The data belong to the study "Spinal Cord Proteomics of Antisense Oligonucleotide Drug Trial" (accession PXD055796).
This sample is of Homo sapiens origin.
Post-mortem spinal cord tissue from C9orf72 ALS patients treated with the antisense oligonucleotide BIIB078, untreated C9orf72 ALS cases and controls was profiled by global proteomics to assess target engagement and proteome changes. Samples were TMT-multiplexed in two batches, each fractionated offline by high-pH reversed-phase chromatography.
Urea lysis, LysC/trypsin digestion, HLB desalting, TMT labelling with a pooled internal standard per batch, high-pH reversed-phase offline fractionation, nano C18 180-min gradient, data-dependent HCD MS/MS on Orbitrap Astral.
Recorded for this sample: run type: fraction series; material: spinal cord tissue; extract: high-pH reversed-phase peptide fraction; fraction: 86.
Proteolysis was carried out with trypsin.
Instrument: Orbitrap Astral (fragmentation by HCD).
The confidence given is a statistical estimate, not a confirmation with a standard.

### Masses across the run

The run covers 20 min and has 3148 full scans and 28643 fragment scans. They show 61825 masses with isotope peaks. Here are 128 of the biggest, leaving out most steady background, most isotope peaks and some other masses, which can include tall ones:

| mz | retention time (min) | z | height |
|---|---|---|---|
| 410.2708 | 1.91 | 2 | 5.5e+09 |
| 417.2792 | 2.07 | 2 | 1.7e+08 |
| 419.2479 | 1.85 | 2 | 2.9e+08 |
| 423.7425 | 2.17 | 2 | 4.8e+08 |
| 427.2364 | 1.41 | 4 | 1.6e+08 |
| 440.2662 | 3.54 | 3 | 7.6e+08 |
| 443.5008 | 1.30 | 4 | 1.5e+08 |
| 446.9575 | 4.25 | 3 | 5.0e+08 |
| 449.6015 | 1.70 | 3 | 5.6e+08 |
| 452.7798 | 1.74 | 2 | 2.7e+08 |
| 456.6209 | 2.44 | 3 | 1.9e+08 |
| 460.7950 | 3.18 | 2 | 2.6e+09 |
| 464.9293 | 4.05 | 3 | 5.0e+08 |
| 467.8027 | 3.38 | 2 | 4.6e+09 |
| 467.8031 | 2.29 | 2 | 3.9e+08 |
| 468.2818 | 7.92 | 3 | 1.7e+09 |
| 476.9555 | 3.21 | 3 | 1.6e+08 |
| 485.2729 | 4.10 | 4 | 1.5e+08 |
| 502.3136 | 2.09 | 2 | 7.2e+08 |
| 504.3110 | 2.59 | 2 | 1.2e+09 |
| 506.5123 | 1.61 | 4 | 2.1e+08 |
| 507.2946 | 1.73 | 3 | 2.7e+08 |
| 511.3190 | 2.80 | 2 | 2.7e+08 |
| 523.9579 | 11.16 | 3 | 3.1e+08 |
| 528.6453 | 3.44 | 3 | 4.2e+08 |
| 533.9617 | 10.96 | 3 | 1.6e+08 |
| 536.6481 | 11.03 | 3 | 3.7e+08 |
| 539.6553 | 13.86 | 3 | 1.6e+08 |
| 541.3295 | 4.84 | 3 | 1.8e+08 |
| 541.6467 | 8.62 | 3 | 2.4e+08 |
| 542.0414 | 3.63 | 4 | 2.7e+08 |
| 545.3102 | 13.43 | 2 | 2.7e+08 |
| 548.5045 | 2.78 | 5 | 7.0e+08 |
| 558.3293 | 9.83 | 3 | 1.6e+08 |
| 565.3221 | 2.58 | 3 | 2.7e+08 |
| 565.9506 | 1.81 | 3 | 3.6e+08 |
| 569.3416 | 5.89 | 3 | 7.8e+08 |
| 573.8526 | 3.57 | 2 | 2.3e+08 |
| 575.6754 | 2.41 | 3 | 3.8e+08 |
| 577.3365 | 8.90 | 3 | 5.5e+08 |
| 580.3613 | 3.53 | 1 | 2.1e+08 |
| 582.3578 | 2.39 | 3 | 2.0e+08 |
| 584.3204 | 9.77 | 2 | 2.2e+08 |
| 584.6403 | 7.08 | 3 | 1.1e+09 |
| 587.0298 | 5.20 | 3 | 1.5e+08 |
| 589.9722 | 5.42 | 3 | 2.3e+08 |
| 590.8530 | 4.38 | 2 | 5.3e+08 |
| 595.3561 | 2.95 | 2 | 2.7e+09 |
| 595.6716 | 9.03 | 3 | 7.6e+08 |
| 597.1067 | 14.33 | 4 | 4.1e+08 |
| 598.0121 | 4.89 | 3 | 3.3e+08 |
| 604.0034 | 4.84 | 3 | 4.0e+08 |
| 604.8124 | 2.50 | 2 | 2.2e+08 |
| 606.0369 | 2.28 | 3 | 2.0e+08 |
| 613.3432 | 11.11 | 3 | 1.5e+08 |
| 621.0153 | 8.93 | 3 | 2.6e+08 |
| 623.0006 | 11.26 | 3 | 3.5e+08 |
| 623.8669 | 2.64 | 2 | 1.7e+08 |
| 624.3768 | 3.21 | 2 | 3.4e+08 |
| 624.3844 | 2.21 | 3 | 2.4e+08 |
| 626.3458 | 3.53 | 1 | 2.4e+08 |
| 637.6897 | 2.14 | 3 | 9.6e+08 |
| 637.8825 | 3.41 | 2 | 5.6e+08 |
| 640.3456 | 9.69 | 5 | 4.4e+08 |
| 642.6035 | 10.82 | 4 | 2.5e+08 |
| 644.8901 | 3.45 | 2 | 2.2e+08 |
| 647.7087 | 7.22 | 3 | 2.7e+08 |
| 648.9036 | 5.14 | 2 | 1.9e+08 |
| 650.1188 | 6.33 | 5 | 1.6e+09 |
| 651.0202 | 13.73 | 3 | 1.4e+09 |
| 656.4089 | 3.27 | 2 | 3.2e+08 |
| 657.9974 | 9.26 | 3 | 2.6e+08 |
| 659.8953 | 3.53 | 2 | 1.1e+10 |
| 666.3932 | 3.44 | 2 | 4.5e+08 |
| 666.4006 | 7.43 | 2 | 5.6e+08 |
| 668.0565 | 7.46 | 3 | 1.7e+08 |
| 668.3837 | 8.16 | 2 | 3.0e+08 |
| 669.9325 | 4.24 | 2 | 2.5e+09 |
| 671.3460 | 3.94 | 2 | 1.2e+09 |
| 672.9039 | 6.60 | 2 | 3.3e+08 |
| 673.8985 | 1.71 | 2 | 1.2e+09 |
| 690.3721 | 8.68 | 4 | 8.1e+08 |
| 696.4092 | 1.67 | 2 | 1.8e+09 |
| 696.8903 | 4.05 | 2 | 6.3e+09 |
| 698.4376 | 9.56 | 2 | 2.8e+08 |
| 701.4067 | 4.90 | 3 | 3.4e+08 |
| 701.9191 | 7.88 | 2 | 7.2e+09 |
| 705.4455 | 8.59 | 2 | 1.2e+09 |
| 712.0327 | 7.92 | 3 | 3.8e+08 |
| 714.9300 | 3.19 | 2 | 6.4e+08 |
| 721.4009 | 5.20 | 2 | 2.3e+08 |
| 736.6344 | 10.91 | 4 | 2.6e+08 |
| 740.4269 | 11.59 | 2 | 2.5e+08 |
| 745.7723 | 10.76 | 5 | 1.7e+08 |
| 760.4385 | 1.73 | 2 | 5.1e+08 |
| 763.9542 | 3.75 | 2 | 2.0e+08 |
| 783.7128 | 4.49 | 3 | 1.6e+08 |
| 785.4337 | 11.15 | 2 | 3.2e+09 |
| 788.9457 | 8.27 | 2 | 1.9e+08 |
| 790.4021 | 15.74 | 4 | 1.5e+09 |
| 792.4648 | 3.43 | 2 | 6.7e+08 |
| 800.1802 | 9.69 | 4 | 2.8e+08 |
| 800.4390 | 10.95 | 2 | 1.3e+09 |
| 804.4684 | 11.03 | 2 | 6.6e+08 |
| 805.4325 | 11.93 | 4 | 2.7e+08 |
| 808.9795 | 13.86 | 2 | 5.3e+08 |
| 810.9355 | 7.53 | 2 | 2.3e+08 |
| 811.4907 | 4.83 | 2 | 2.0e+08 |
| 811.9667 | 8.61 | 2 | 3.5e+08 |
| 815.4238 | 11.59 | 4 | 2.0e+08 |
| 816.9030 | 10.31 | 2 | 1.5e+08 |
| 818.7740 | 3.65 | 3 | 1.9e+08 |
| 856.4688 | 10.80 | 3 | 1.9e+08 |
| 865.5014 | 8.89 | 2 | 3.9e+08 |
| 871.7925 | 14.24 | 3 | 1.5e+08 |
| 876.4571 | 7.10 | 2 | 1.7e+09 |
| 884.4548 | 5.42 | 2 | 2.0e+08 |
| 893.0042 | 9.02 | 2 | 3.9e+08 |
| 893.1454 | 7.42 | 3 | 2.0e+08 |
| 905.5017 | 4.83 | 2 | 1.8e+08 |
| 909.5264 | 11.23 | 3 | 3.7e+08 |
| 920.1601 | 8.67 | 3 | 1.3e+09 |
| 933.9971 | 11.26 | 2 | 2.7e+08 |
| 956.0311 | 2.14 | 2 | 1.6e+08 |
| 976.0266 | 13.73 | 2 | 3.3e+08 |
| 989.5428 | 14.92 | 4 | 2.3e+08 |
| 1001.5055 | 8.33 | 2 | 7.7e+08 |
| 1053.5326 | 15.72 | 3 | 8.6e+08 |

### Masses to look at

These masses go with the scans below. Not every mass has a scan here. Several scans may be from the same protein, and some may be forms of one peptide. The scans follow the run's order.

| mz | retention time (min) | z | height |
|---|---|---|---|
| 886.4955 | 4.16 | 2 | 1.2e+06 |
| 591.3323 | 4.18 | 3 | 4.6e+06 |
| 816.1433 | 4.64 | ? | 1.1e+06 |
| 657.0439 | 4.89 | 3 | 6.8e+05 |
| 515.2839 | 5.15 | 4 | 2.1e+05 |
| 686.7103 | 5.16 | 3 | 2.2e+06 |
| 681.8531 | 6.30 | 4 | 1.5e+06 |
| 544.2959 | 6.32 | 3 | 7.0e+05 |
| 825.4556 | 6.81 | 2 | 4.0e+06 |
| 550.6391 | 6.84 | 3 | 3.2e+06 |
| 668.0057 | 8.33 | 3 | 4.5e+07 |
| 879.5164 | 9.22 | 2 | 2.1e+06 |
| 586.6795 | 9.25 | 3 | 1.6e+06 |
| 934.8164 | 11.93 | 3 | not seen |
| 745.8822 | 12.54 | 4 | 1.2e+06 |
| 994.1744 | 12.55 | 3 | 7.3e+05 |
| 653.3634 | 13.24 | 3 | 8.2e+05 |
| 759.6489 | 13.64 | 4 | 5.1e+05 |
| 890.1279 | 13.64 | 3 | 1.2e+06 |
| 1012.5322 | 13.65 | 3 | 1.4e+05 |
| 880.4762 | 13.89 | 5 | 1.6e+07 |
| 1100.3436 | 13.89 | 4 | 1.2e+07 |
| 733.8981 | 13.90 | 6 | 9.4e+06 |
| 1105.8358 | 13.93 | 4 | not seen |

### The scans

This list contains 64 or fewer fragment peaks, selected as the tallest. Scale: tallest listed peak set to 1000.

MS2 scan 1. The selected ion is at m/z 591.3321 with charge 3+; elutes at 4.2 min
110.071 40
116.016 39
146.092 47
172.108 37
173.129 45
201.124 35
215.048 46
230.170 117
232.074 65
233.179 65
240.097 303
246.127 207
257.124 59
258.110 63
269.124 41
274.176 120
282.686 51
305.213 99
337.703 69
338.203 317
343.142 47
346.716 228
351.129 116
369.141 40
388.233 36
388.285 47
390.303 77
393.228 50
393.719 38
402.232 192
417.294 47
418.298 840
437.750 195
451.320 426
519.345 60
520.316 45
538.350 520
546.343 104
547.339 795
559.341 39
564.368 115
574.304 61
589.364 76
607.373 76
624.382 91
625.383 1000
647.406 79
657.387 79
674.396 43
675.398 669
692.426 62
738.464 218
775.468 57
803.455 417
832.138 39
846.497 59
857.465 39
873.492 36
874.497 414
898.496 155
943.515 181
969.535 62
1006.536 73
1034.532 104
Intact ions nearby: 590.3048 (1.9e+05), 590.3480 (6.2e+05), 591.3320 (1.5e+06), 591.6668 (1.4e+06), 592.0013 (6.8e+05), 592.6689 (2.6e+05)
Ranking:
  (tmtpro)-LEQQAC(cam)LSSK(tmtpro): 0.99
Interpreted peaks:
451.320	y1
538.350	y2
625.383	y3
738.464	y4
898.496	y5
969.535	y6
418.298	b1
547.339	b2
675.398	b3
803.455	b4
874.497	b5
1034.532	b6
607.373	y3-H2O
657.387	b3-H2O
857.465	b5-NH3
390.303	a1
519.345	a2
647.406	a3
846.497	a5
173.129	int LS-CO
201.124	int LS
232.074	int AC(cam)
240.097	int EQ-H2O
257.124	int QQ
258.110	int EQ
305.213	whole tag

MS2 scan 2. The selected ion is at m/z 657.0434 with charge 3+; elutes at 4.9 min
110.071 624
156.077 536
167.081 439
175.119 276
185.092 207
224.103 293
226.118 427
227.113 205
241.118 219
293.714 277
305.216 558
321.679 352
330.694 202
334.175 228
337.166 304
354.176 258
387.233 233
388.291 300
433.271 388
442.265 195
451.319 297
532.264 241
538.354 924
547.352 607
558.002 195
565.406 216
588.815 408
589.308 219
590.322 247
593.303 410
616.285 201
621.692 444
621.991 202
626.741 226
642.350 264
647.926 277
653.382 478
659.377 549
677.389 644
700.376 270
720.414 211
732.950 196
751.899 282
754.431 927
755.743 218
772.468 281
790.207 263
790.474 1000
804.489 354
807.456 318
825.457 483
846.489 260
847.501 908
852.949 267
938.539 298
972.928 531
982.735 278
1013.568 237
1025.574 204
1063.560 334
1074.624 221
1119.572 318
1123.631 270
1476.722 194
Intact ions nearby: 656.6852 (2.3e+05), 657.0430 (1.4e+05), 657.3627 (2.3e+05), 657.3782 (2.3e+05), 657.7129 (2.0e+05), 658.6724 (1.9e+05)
Ranking:
  (tmtpro)-QR(cit)SLGPSLATDK(tmtpro)S: 0.90
Interpreted peaks:
538.354	y2
653.382	y3
754.431	y4
825.457	y5
938.539	y6
1025.574	y7
590.322	y9^2+
433.271	b1
677.389	b3
790.474	b4
847.501	b5
807.456	y5-H2O
659.377	b3-H2O
772.468	b4-H2O
387.233	b4-NH3^2+
1013.568	b7-H2O
305.216	whole tag

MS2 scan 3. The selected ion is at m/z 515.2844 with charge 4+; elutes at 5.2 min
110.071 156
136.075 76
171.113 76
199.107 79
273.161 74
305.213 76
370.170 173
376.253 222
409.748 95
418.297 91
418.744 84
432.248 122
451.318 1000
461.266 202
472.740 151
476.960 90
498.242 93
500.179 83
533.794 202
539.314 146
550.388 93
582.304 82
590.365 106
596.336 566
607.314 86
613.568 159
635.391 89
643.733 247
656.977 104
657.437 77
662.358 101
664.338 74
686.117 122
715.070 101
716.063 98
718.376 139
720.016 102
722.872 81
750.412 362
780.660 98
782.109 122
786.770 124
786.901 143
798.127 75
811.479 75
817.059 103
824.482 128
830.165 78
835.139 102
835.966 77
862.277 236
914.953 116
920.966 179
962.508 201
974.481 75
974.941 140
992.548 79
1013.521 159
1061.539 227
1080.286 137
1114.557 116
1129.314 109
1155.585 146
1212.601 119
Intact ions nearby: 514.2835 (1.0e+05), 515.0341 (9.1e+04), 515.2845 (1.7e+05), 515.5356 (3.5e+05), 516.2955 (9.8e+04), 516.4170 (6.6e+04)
Ranking:
  (tmtpro)-AYGPGIEPTGNM(ox)VK(tmtpro): 0.99
Interpreted peaks:
451.318	y1
550.388	y2
811.479	y4
533.794	y7^2+
376.253	b1
539.314	b2
596.336	b3
750.412	b5
992.548	b7
370.170	int PTGN
136.075	immonium Y
305.213	whole tag

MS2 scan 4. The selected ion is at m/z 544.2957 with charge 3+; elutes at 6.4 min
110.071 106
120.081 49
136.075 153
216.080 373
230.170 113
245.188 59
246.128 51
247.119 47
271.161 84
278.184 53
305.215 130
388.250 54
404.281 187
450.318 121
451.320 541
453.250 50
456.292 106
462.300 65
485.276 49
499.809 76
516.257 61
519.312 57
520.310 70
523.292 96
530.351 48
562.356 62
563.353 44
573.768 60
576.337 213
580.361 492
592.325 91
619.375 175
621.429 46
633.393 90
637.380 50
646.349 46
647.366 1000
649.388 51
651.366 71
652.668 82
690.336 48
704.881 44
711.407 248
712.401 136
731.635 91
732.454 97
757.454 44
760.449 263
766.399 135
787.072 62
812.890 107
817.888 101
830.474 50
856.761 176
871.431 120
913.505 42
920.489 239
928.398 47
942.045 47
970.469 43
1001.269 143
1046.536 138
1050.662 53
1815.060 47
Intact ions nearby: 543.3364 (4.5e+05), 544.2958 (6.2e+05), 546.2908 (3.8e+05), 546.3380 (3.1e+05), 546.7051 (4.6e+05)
Ranking:
  (tmtpro)-VDGALC(cam)MEK(tmtpro): 0.99
Interpreted peaks:
451.320	y1
580.361	y2
711.407	y3
871.431	y4
404.281	b1
519.312	b2
576.337	b3
647.366	b4
760.449	b5
920.489	b6
562.356	y2-H2O
619.375	a4
732.454	a5
305.215	whole tag

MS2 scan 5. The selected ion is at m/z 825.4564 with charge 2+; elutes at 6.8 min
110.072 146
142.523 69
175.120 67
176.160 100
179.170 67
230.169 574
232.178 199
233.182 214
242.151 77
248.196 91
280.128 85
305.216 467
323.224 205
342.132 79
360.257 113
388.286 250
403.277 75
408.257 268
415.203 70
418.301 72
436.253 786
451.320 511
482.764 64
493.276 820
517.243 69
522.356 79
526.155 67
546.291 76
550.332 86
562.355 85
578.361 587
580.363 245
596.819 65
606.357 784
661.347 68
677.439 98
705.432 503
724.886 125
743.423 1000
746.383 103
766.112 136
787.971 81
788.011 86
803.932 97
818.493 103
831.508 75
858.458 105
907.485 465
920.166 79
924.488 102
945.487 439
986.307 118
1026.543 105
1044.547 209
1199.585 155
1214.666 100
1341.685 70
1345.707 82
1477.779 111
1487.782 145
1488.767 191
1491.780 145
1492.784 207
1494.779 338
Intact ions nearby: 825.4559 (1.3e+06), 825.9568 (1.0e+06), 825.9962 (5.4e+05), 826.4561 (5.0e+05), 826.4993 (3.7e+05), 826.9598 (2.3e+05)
Ranking:
  (tmtpro)-MGIVSDYEK(tmtpro): 0.99
Interpreted peaks:
451.320	y1
580.363	y2
743.423	y3
858.458	y4
945.487	y5
1044.547	y6
1214.666	y8
436.253	b1
493.276	b2
606.357	b3
705.432	b4
907.485	b6
1199.585	b8
562.355	y2-H2O
1026.543	y6-H2O
408.257	a1
578.361	a3
305.216	whole tag

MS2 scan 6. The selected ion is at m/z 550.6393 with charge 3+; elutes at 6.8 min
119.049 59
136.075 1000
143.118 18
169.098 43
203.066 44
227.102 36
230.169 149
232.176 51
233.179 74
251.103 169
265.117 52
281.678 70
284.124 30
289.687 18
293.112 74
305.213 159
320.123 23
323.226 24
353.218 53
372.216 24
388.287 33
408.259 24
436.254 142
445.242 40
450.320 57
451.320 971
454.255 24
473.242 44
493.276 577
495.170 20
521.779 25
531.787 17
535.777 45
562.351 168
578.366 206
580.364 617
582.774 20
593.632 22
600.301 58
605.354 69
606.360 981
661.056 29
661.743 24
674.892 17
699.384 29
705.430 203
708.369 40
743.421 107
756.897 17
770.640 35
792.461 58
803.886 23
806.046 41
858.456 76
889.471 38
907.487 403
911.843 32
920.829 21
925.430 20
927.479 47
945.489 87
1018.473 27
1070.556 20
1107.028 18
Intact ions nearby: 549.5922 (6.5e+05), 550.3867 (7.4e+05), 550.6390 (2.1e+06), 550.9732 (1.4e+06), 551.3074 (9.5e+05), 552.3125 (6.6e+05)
Same neutral mass as scan 5, in a different charge state and at about the same time. Shared peaks include that scan's b3, b4, b6, y1, y2, y3, y4 and y5.
Ranking:
  (tmtpro)-MGIVSDYEK(tmtpro): 0.99
Interpreted peaks:
451.320	y1
580.364	y2
743.421	y3
372.216	y3^2+
858.456	y4
945.489	y5
473.242	y5^2+
436.254	b1
493.276	b2
606.360	b3
705.430	b4
792.461	b5
907.487	b6
1070.556	b7
562.351	y2-H2O
281.678	y2-H2O^2+
927.479	y5-H2O
889.471	b6-H2O
408.259	a1
578.366	a3
203.066	int SD
265.117	int YE-CO
293.112	int YE
495.170	int SDYE
136.075	immonium Y
305.213	whole tag

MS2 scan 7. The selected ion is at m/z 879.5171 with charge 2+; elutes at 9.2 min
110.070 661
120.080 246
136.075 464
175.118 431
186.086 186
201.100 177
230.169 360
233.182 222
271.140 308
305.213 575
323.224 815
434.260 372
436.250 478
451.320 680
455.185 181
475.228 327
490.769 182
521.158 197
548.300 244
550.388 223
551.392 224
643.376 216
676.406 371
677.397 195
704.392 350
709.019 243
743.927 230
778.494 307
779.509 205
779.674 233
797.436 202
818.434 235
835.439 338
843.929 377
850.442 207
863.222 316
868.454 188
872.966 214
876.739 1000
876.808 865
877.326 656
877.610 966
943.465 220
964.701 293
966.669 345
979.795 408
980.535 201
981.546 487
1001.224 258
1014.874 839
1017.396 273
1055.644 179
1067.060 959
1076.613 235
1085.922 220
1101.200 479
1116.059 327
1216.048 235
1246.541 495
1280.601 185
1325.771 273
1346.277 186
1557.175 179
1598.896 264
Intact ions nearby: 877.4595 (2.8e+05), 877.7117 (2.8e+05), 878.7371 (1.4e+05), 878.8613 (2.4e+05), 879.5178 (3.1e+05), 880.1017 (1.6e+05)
Ranking:
  (tmtpro)-ENGVYLIDVK(tmtpro): 0.90
Interpreted peaks:
451.320	y1
550.388	y2
778.494	y4
434.260	b1
548.300	b2
704.392	b4
980.535	b6
136.075	immonium Y
305.213	whole tag

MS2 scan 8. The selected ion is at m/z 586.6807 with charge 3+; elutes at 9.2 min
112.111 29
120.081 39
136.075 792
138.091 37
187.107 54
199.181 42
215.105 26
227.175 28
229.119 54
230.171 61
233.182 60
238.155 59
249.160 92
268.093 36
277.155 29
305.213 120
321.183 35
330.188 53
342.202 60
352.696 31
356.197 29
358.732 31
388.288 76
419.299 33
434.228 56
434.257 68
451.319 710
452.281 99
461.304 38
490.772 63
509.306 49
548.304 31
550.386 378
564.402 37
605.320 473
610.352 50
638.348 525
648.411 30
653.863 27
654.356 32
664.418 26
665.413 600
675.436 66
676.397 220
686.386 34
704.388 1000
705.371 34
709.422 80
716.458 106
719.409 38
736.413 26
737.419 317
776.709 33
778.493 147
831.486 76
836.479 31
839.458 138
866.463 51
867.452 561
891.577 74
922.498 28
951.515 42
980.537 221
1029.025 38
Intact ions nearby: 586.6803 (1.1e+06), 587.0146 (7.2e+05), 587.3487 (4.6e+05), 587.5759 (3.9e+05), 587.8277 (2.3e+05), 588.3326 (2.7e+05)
The same neutral mass as scan 7, at another charge and at about the same time. The peaks in common include scan 7's b1, b2, b4, b6, y1, y2 and y4.
Ranking:
  (tmtpro)-ENGVYLIDVK(tmtpro): 0.99
Interpreted peaks:
451.319	y1
550.386	y2
665.413	y3
778.493	y4
891.577	y5
434.257	b1
548.304	b2
605.320	b3
704.388	b4
867.452	b5
980.537	b6
676.397	a4
839.458	a5
199.181	int LI-CO
227.175	int LI
229.119	int ID
249.160	int YL-CO
277.155	int YL
342.202	int LID
136.075	immonium Y
305.213	whole tag

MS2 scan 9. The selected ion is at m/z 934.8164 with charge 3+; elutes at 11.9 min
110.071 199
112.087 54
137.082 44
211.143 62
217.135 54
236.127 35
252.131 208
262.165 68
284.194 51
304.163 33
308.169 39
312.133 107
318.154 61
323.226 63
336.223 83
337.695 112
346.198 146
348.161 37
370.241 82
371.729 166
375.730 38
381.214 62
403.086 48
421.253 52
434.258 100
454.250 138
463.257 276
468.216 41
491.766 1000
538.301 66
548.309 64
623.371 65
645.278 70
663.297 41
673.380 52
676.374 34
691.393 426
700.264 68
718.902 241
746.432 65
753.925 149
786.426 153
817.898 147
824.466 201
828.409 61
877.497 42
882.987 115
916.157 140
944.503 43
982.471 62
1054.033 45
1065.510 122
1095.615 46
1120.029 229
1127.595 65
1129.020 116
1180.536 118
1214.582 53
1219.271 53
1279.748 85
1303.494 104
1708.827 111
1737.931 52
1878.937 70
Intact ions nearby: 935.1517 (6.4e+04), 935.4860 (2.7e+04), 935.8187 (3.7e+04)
Ranking:
  (tmtpro)-EVGTPHGIILDSVDAAFIC(cam)PGSSR: 0.90
Interpreted peaks:
252.131	y5^2+
1065.510	y10
1180.536	y11
434.258	b1
691.393	b4
463.257	b6^2+
491.766	b7^2+
1095.615	b8
548.309	b8^2+
718.902	b11^2+
1737.931	b14
645.278	y6-H2O
673.380	b4-H2O
454.250	b6-H2O^2+
284.194	int GII
308.169	int HGI
421.253	int HGII
110.071	immonium H
112.087	immonium R-NH3

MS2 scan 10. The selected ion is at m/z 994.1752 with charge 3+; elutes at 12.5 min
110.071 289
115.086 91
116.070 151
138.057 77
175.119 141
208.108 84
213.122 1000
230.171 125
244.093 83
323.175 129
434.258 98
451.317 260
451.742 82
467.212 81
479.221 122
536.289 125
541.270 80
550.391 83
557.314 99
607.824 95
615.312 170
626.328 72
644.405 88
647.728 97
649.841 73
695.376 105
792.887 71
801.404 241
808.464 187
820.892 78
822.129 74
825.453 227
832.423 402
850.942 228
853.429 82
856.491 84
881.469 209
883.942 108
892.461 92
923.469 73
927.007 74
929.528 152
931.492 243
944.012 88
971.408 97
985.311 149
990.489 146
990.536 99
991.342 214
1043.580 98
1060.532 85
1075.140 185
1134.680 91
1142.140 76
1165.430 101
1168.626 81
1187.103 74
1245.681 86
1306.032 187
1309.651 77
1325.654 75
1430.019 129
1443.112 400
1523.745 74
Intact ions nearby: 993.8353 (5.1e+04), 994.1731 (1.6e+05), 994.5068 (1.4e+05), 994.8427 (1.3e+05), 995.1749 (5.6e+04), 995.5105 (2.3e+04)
Ranking:
  (tmtpro)-FGGEHVPNSPFQVTALAGDQPSVQPP: 0.90
Interpreted peaks:
116.070	y1
213.122	y2
695.376	b4
832.423	b5
931.492	b6
615.312	b9^2+
801.404	b12^2+
850.942	b13^2+
1309.651	b10-NH3
792.887	b12-NH3^2+
892.461	b14-H2O^2+
244.093	int GGE
110.071	immonium H

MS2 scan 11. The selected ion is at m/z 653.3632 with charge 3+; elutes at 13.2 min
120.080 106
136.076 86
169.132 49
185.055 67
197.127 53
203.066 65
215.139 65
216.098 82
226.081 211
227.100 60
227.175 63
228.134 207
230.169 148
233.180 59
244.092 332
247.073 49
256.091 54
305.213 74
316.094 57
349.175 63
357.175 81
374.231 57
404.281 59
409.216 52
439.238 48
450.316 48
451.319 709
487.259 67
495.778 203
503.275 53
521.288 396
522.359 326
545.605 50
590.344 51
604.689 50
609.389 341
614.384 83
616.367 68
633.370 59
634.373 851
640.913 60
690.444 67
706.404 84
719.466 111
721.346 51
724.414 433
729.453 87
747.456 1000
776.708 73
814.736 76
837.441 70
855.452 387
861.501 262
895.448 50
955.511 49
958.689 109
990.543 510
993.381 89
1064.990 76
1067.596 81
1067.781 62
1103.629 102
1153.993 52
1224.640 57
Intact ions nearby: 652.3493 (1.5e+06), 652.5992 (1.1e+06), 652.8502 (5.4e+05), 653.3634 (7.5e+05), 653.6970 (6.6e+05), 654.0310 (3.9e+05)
Ranking:
  (tmtpro)-SELLNELMDSAK(tmtpro): 0.99
Interpreted peaks:
451.319	y1
522.359	y2
609.389	y3
724.414	y4
855.452	y5
521.288	b2
634.373	b3
747.456	b4
861.501	b5
990.543	b6
1103.629	b7
706.404	y4-H2O
837.441	y5-H2O
503.275	b2-H2O
616.367	b3-H2O
729.453	b4-H2O
719.466	a4
185.055	int DS-H2O
203.066	int DS
216.098	int NE-CO
226.081	int NE-H2O
227.175	int LL
228.134	int LN
244.092	int NE
247.073	int MD
357.175	int LNE
305.213	whole tag

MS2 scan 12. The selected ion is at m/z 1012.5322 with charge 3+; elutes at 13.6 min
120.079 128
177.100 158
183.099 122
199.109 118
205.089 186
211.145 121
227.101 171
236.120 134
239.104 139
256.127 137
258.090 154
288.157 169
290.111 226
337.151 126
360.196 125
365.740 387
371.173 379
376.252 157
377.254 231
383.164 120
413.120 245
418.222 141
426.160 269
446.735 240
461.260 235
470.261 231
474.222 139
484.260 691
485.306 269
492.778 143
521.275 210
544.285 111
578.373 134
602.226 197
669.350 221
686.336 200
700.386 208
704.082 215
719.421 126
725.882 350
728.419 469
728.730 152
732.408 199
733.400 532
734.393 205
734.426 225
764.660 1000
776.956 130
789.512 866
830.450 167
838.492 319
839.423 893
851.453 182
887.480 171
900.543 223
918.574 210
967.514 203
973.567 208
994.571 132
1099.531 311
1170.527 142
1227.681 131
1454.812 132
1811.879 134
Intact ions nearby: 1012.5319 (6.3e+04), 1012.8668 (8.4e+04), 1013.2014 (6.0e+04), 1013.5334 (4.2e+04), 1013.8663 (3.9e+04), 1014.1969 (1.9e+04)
Ranking:
  (tmtpro)-DIAEPHIPC(cam)LMPEYFEPQIK(tmtpro): 0.90
Interpreted peaks:
789.512	y4
918.574	y5
1454.812	y9
733.400	b4
830.450	b5
967.514	b6
484.260	b6^2+
669.350	b9^2+
725.882	b10^2+
900.543	y5-H2O
371.173	int IPC(cam)
120.079	immonium F

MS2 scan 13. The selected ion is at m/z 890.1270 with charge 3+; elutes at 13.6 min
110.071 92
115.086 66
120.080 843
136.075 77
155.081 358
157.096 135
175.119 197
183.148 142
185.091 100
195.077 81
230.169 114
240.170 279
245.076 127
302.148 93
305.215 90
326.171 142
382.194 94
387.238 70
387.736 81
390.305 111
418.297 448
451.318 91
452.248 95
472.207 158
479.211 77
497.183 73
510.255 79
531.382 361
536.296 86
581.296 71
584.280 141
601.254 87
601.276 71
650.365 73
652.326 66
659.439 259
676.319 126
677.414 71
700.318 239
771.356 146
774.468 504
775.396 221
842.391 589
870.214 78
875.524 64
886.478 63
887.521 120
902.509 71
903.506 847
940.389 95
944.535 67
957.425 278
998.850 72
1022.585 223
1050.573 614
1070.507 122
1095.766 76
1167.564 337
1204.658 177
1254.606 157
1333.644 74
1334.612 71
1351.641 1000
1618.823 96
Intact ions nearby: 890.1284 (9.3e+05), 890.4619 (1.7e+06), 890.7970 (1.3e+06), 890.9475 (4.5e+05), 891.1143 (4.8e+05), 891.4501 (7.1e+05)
Ranking:
  (tmtpro)-LLQDEFPGIPSPLDAAVEC(cam)HR: 0.99
Interpreted peaks:
175.119	y1
472.207	y3
601.254	y4
700.318	y5
771.356	y6
842.391	y7
957.425	y8
479.211	y8^2+
1070.507	y9
1167.564	y10
584.280	y10^2+
1254.606	y11
1351.641	y12
676.319	y12^2+
1618.823	y15
418.297	b1
531.382	b2
659.439	b3
774.468	b4
903.506	b5
1050.573	b6
1204.658	b8
940.389	y8-NH3
1333.644	y12-H2O
1334.612	y12-NH3
886.478	b5-NH3
390.305	a1
1022.585	a6
155.081	int PG
157.096	int PS-CO
185.091	int PS
245.076	int DE
302.148	int FPG
326.171	int PLD
452.248	int PGIPS
510.255	int PSPLD
581.296	int PSPLDA
110.071	immonium H
120.080	immonium F
305.215	whole tag

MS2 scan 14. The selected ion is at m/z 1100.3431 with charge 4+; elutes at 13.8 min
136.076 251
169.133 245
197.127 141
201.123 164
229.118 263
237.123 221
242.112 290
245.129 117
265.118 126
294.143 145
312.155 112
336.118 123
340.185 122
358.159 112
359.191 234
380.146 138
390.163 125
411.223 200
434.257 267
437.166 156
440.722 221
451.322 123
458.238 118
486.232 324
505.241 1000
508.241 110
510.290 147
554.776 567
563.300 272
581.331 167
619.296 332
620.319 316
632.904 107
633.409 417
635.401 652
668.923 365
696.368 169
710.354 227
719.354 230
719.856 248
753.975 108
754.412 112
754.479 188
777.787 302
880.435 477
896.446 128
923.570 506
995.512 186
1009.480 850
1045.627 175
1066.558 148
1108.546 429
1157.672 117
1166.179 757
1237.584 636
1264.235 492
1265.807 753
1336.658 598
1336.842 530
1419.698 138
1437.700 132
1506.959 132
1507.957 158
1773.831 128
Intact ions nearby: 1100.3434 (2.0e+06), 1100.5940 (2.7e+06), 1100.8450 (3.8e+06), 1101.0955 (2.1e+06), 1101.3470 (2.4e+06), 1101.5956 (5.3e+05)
Ranking:
  (tmtpro)-EEGPYEVEVTYDGVPVPGSPFPLEAVAPTK(tmtpro)PSK(tmtpro): 0.99
Interpreted peaks:
451.322	y1
635.401	y3
1265.807	y6
633.409	y6^2+
1336.842	y7
668.923	y7^2+
1506.959	y9
753.975	y9^2+
923.570	y12^2+
1045.627	y14^2+
1166.179	y17^2+
777.787	y17^3+
1264.235	y19^2+
434.257	b1
563.300	b2
620.319	b3
880.435	b5
1009.480	b6
1108.546	b7
1237.584	b8
1336.658	b9
1437.700	b10
1157.672	y17-NH3^2+
1419.698	b10-H2O
169.133	int VP-CO
197.127	int VP
201.123	int VT
229.118	int EV
237.123	int TY-CO
242.112	int PGS
245.129	int PF
265.118	int TY
336.118	int YDG
340.185	int PLE
358.159	int EVE
380.146	int TYD
390.163	int PYE
411.223	int PLEA
437.166	int TYDG
486.232	int PGSPF
510.290	int PLEAV
581.331	int PLEAVA
136.076	immonium Y
754.479	y9^2+ 13C
1507.957	y9 13C

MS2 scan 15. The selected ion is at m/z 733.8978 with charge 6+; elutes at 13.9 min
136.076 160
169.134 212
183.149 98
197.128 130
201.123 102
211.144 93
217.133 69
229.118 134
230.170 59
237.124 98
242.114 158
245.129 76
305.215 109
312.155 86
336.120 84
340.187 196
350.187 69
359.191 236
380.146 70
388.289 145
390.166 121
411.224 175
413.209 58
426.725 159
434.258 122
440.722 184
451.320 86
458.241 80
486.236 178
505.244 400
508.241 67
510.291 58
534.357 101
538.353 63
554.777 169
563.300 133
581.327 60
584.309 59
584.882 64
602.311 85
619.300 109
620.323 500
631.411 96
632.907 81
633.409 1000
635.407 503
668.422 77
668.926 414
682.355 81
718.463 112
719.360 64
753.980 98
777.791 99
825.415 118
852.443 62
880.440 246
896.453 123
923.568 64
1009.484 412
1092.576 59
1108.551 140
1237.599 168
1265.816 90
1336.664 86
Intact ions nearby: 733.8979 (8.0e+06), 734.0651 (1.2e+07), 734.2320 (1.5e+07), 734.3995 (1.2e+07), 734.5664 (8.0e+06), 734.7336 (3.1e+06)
Same neutral mass as scan 14, at another charge and at about the same time. Shared peaks include scan 14's y1, y3, y6, y6^2+, y7^2+, y9^2+, y12^2+ and y17^3+.
Ranking:
  (tmtpro)-EEGPYEVEVTYDGVPVPGSPFPLEAVAPTK(tmtpro)PSK(tmtpro): 0.99
Interpreted peaks:
451.320	y1
538.353	y2
635.407	y3
534.357	y4^2+
584.882	y5^2+
1265.816	y6
633.409	y6^2+
668.926	y7^2+
718.463	y8^2+
753.980	y9^2+
923.568	y12^2+
777.791	y17^3+
434.258	b1
563.300	b2
620.323	b3
880.440	b5
1009.484	b6
1108.551	b7
1237.599	b8
1336.664	b9
602.311	b3-H2O
852.443	a5
169.134	int VP-CO
183.149	int PL-CO
197.128	int VP
201.123	int VT
211.144	int PL
217.133	int PF-CO
229.118	int EV
242.114	int PGS
245.129	int PF
336.120	int YDG
340.187	int PLE
380.146	int TYD
390.166	int PYE
411.224	int PLEA
486.236	int PGSPF
510.291	int PLEAV
581.327	int PLEAVA
584.309	int PFPLE
631.411	int PTK(tmtpro)
136.076	immonium Y
305.215	whole tag

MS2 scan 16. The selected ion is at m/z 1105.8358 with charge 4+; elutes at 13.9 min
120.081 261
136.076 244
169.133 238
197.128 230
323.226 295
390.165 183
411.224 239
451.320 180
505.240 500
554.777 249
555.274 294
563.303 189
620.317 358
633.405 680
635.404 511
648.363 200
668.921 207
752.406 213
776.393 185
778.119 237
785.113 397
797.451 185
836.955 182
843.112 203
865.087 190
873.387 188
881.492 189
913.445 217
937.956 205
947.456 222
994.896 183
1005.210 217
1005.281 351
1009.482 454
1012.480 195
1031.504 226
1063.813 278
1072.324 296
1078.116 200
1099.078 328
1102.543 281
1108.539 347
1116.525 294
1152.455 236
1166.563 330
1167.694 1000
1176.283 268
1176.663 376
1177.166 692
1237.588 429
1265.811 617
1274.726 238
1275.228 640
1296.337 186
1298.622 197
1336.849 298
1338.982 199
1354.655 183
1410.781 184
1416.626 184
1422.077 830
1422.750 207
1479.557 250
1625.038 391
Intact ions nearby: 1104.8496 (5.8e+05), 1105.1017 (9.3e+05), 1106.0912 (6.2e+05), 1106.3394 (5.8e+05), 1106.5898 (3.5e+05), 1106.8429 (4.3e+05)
Ranking:
  (tmtpro)-EEGPYEVEVTYDGVPVPGSPFPLEAVAPTK(tmtpro)PSK(tmtpro), carrying a sodium ion in place of a proton (+21.982 Da) at an undetermined site: 0.40
Interpreted peaks:
451.320	y1
635.404	y3
1265.811	y6
633.405	y6^2+
1336.849	y7
668.921	y7^2+
1177.166	y17^2+
785.113	y17^3+
1275.228	y19^2+
1410.781	y22^2+
563.303	b2
620.317	b3
1009.482	b6
1108.539	b7
1237.588	b8
390.165	int PYE
120.081	immonium F
136.076	immonium Y

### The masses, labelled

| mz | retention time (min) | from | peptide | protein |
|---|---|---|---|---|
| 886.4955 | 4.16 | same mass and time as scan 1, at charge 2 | (tmtpro)-LEQQAC(cam)LSSK(tmtpro) | SPOCK2 |
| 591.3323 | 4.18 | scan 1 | (tmtpro)-LEQQAC(cam)LSSK(tmtpro) | SPOCK2 |
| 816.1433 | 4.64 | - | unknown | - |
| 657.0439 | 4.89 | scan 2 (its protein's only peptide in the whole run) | (tmtpro)-QR(cit)SLGPSLATDK(tmtpro)S | TMX1 (rests on one peptide) |
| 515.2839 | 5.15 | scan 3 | (tmtpro)-AYGPGIEPTGNM(ox)VK(tmtpro) | FLNA |
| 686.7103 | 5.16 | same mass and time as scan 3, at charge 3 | (tmtpro)-AYGPGIEPTGNM(ox)VK(tmtpro) | FLNA |
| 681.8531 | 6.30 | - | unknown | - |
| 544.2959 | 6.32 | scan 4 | (tmtpro)-VDGALC(cam)MEK(tmtpro) | HPX |
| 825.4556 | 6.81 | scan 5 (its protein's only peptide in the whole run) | (tmtpro)-MGIVSDYEK(tmtpro) | UBA5 (rests on one peptide) |
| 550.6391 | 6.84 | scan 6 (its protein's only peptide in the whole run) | (tmtpro)-MGIVSDYEK(tmtpro) | UBA5 (rests on one peptide) |
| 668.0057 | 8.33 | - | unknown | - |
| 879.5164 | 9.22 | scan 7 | (tmtpro)-ENGVYLIDVK(tmtpro) | FLNA |
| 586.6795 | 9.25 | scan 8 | (tmtpro)-ENGVYLIDVK(tmtpro) | FLNA |
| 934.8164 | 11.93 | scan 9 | (tmtpro)-EVGTPHGIILDSVDAAFIC(cam)PGSSR | HPX |
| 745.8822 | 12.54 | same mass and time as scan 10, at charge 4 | (tmtpro)-FGGEHVPNSPFQVTALAGDQPSVQPP | FLNA |
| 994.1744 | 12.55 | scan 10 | (tmtpro)-FGGEHVPNSPFQVTALAGDQPSVQPP | FLNA |
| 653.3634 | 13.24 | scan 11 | (tmtpro)-SELLNELMDSAK(tmtpro) | PTCD3 |
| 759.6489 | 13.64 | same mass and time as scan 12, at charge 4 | (tmtpro)-DIAEPHIPC(cam)LMPEYFEPQIK(tmtpro) | PTCD3 |
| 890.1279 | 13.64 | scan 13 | (tmtpro)-LLQDEFPGIPSPLDAAVEC(cam)HR | HPX |
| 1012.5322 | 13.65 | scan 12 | (tmtpro)-DIAEPHIPC(cam)LMPEYFEPQIK(tmtpro) | PTCD3 |
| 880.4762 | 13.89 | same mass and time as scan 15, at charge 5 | (tmtpro)-EEGPYEVEVTYDGVPVPGSPFPLEAVAPTK(tmtpro)PSK(tmtpro) | FLNA |
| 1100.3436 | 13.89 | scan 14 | (tmtpro)-EEGPYEVEVTYDGVPVPGSPFPLEAVAPTK(tmtpro)PSK(tmtpro) | FLNA |
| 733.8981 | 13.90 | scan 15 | (tmtpro)-EEGPYEVEVTYDGVPVPGSPFPLEAVAPTK(tmtpro)PSK(tmtpro) | FLNA |
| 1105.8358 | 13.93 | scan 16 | (tmtpro)-EEGPYEVEVTYDGVPVPGSPFPLEAVAPTK(tmtpro)PSK(tmtpro) and a sodium ion in place of a proton (+21.982 Da), position not fixed by the fragments (only a guess) | FLNA, if the peptide is right |

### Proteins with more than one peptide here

- Scans 3, 7, 8, 10, 14 and 15: 4 peptides of Filamin-A (FLNA, P21333). These scans cover residues 286-299, 1037-1069, 1726-1751 and 2396-2405 of its 2647 residues. Scan 16 may belong here too.
- Scans 4, 9 and 13: 3 peptides of Hemopexin (HPX, P02790). These scans cover residues 131-151, 348-371 and 403-411 of its 462 residues.
- Scans 11 and 12: 2 peptides of Small ribosomal subunit protein mS39 (PTCD3, Q96EY7). These scans cover residues 131-150 and 608-619 of its 689 residues.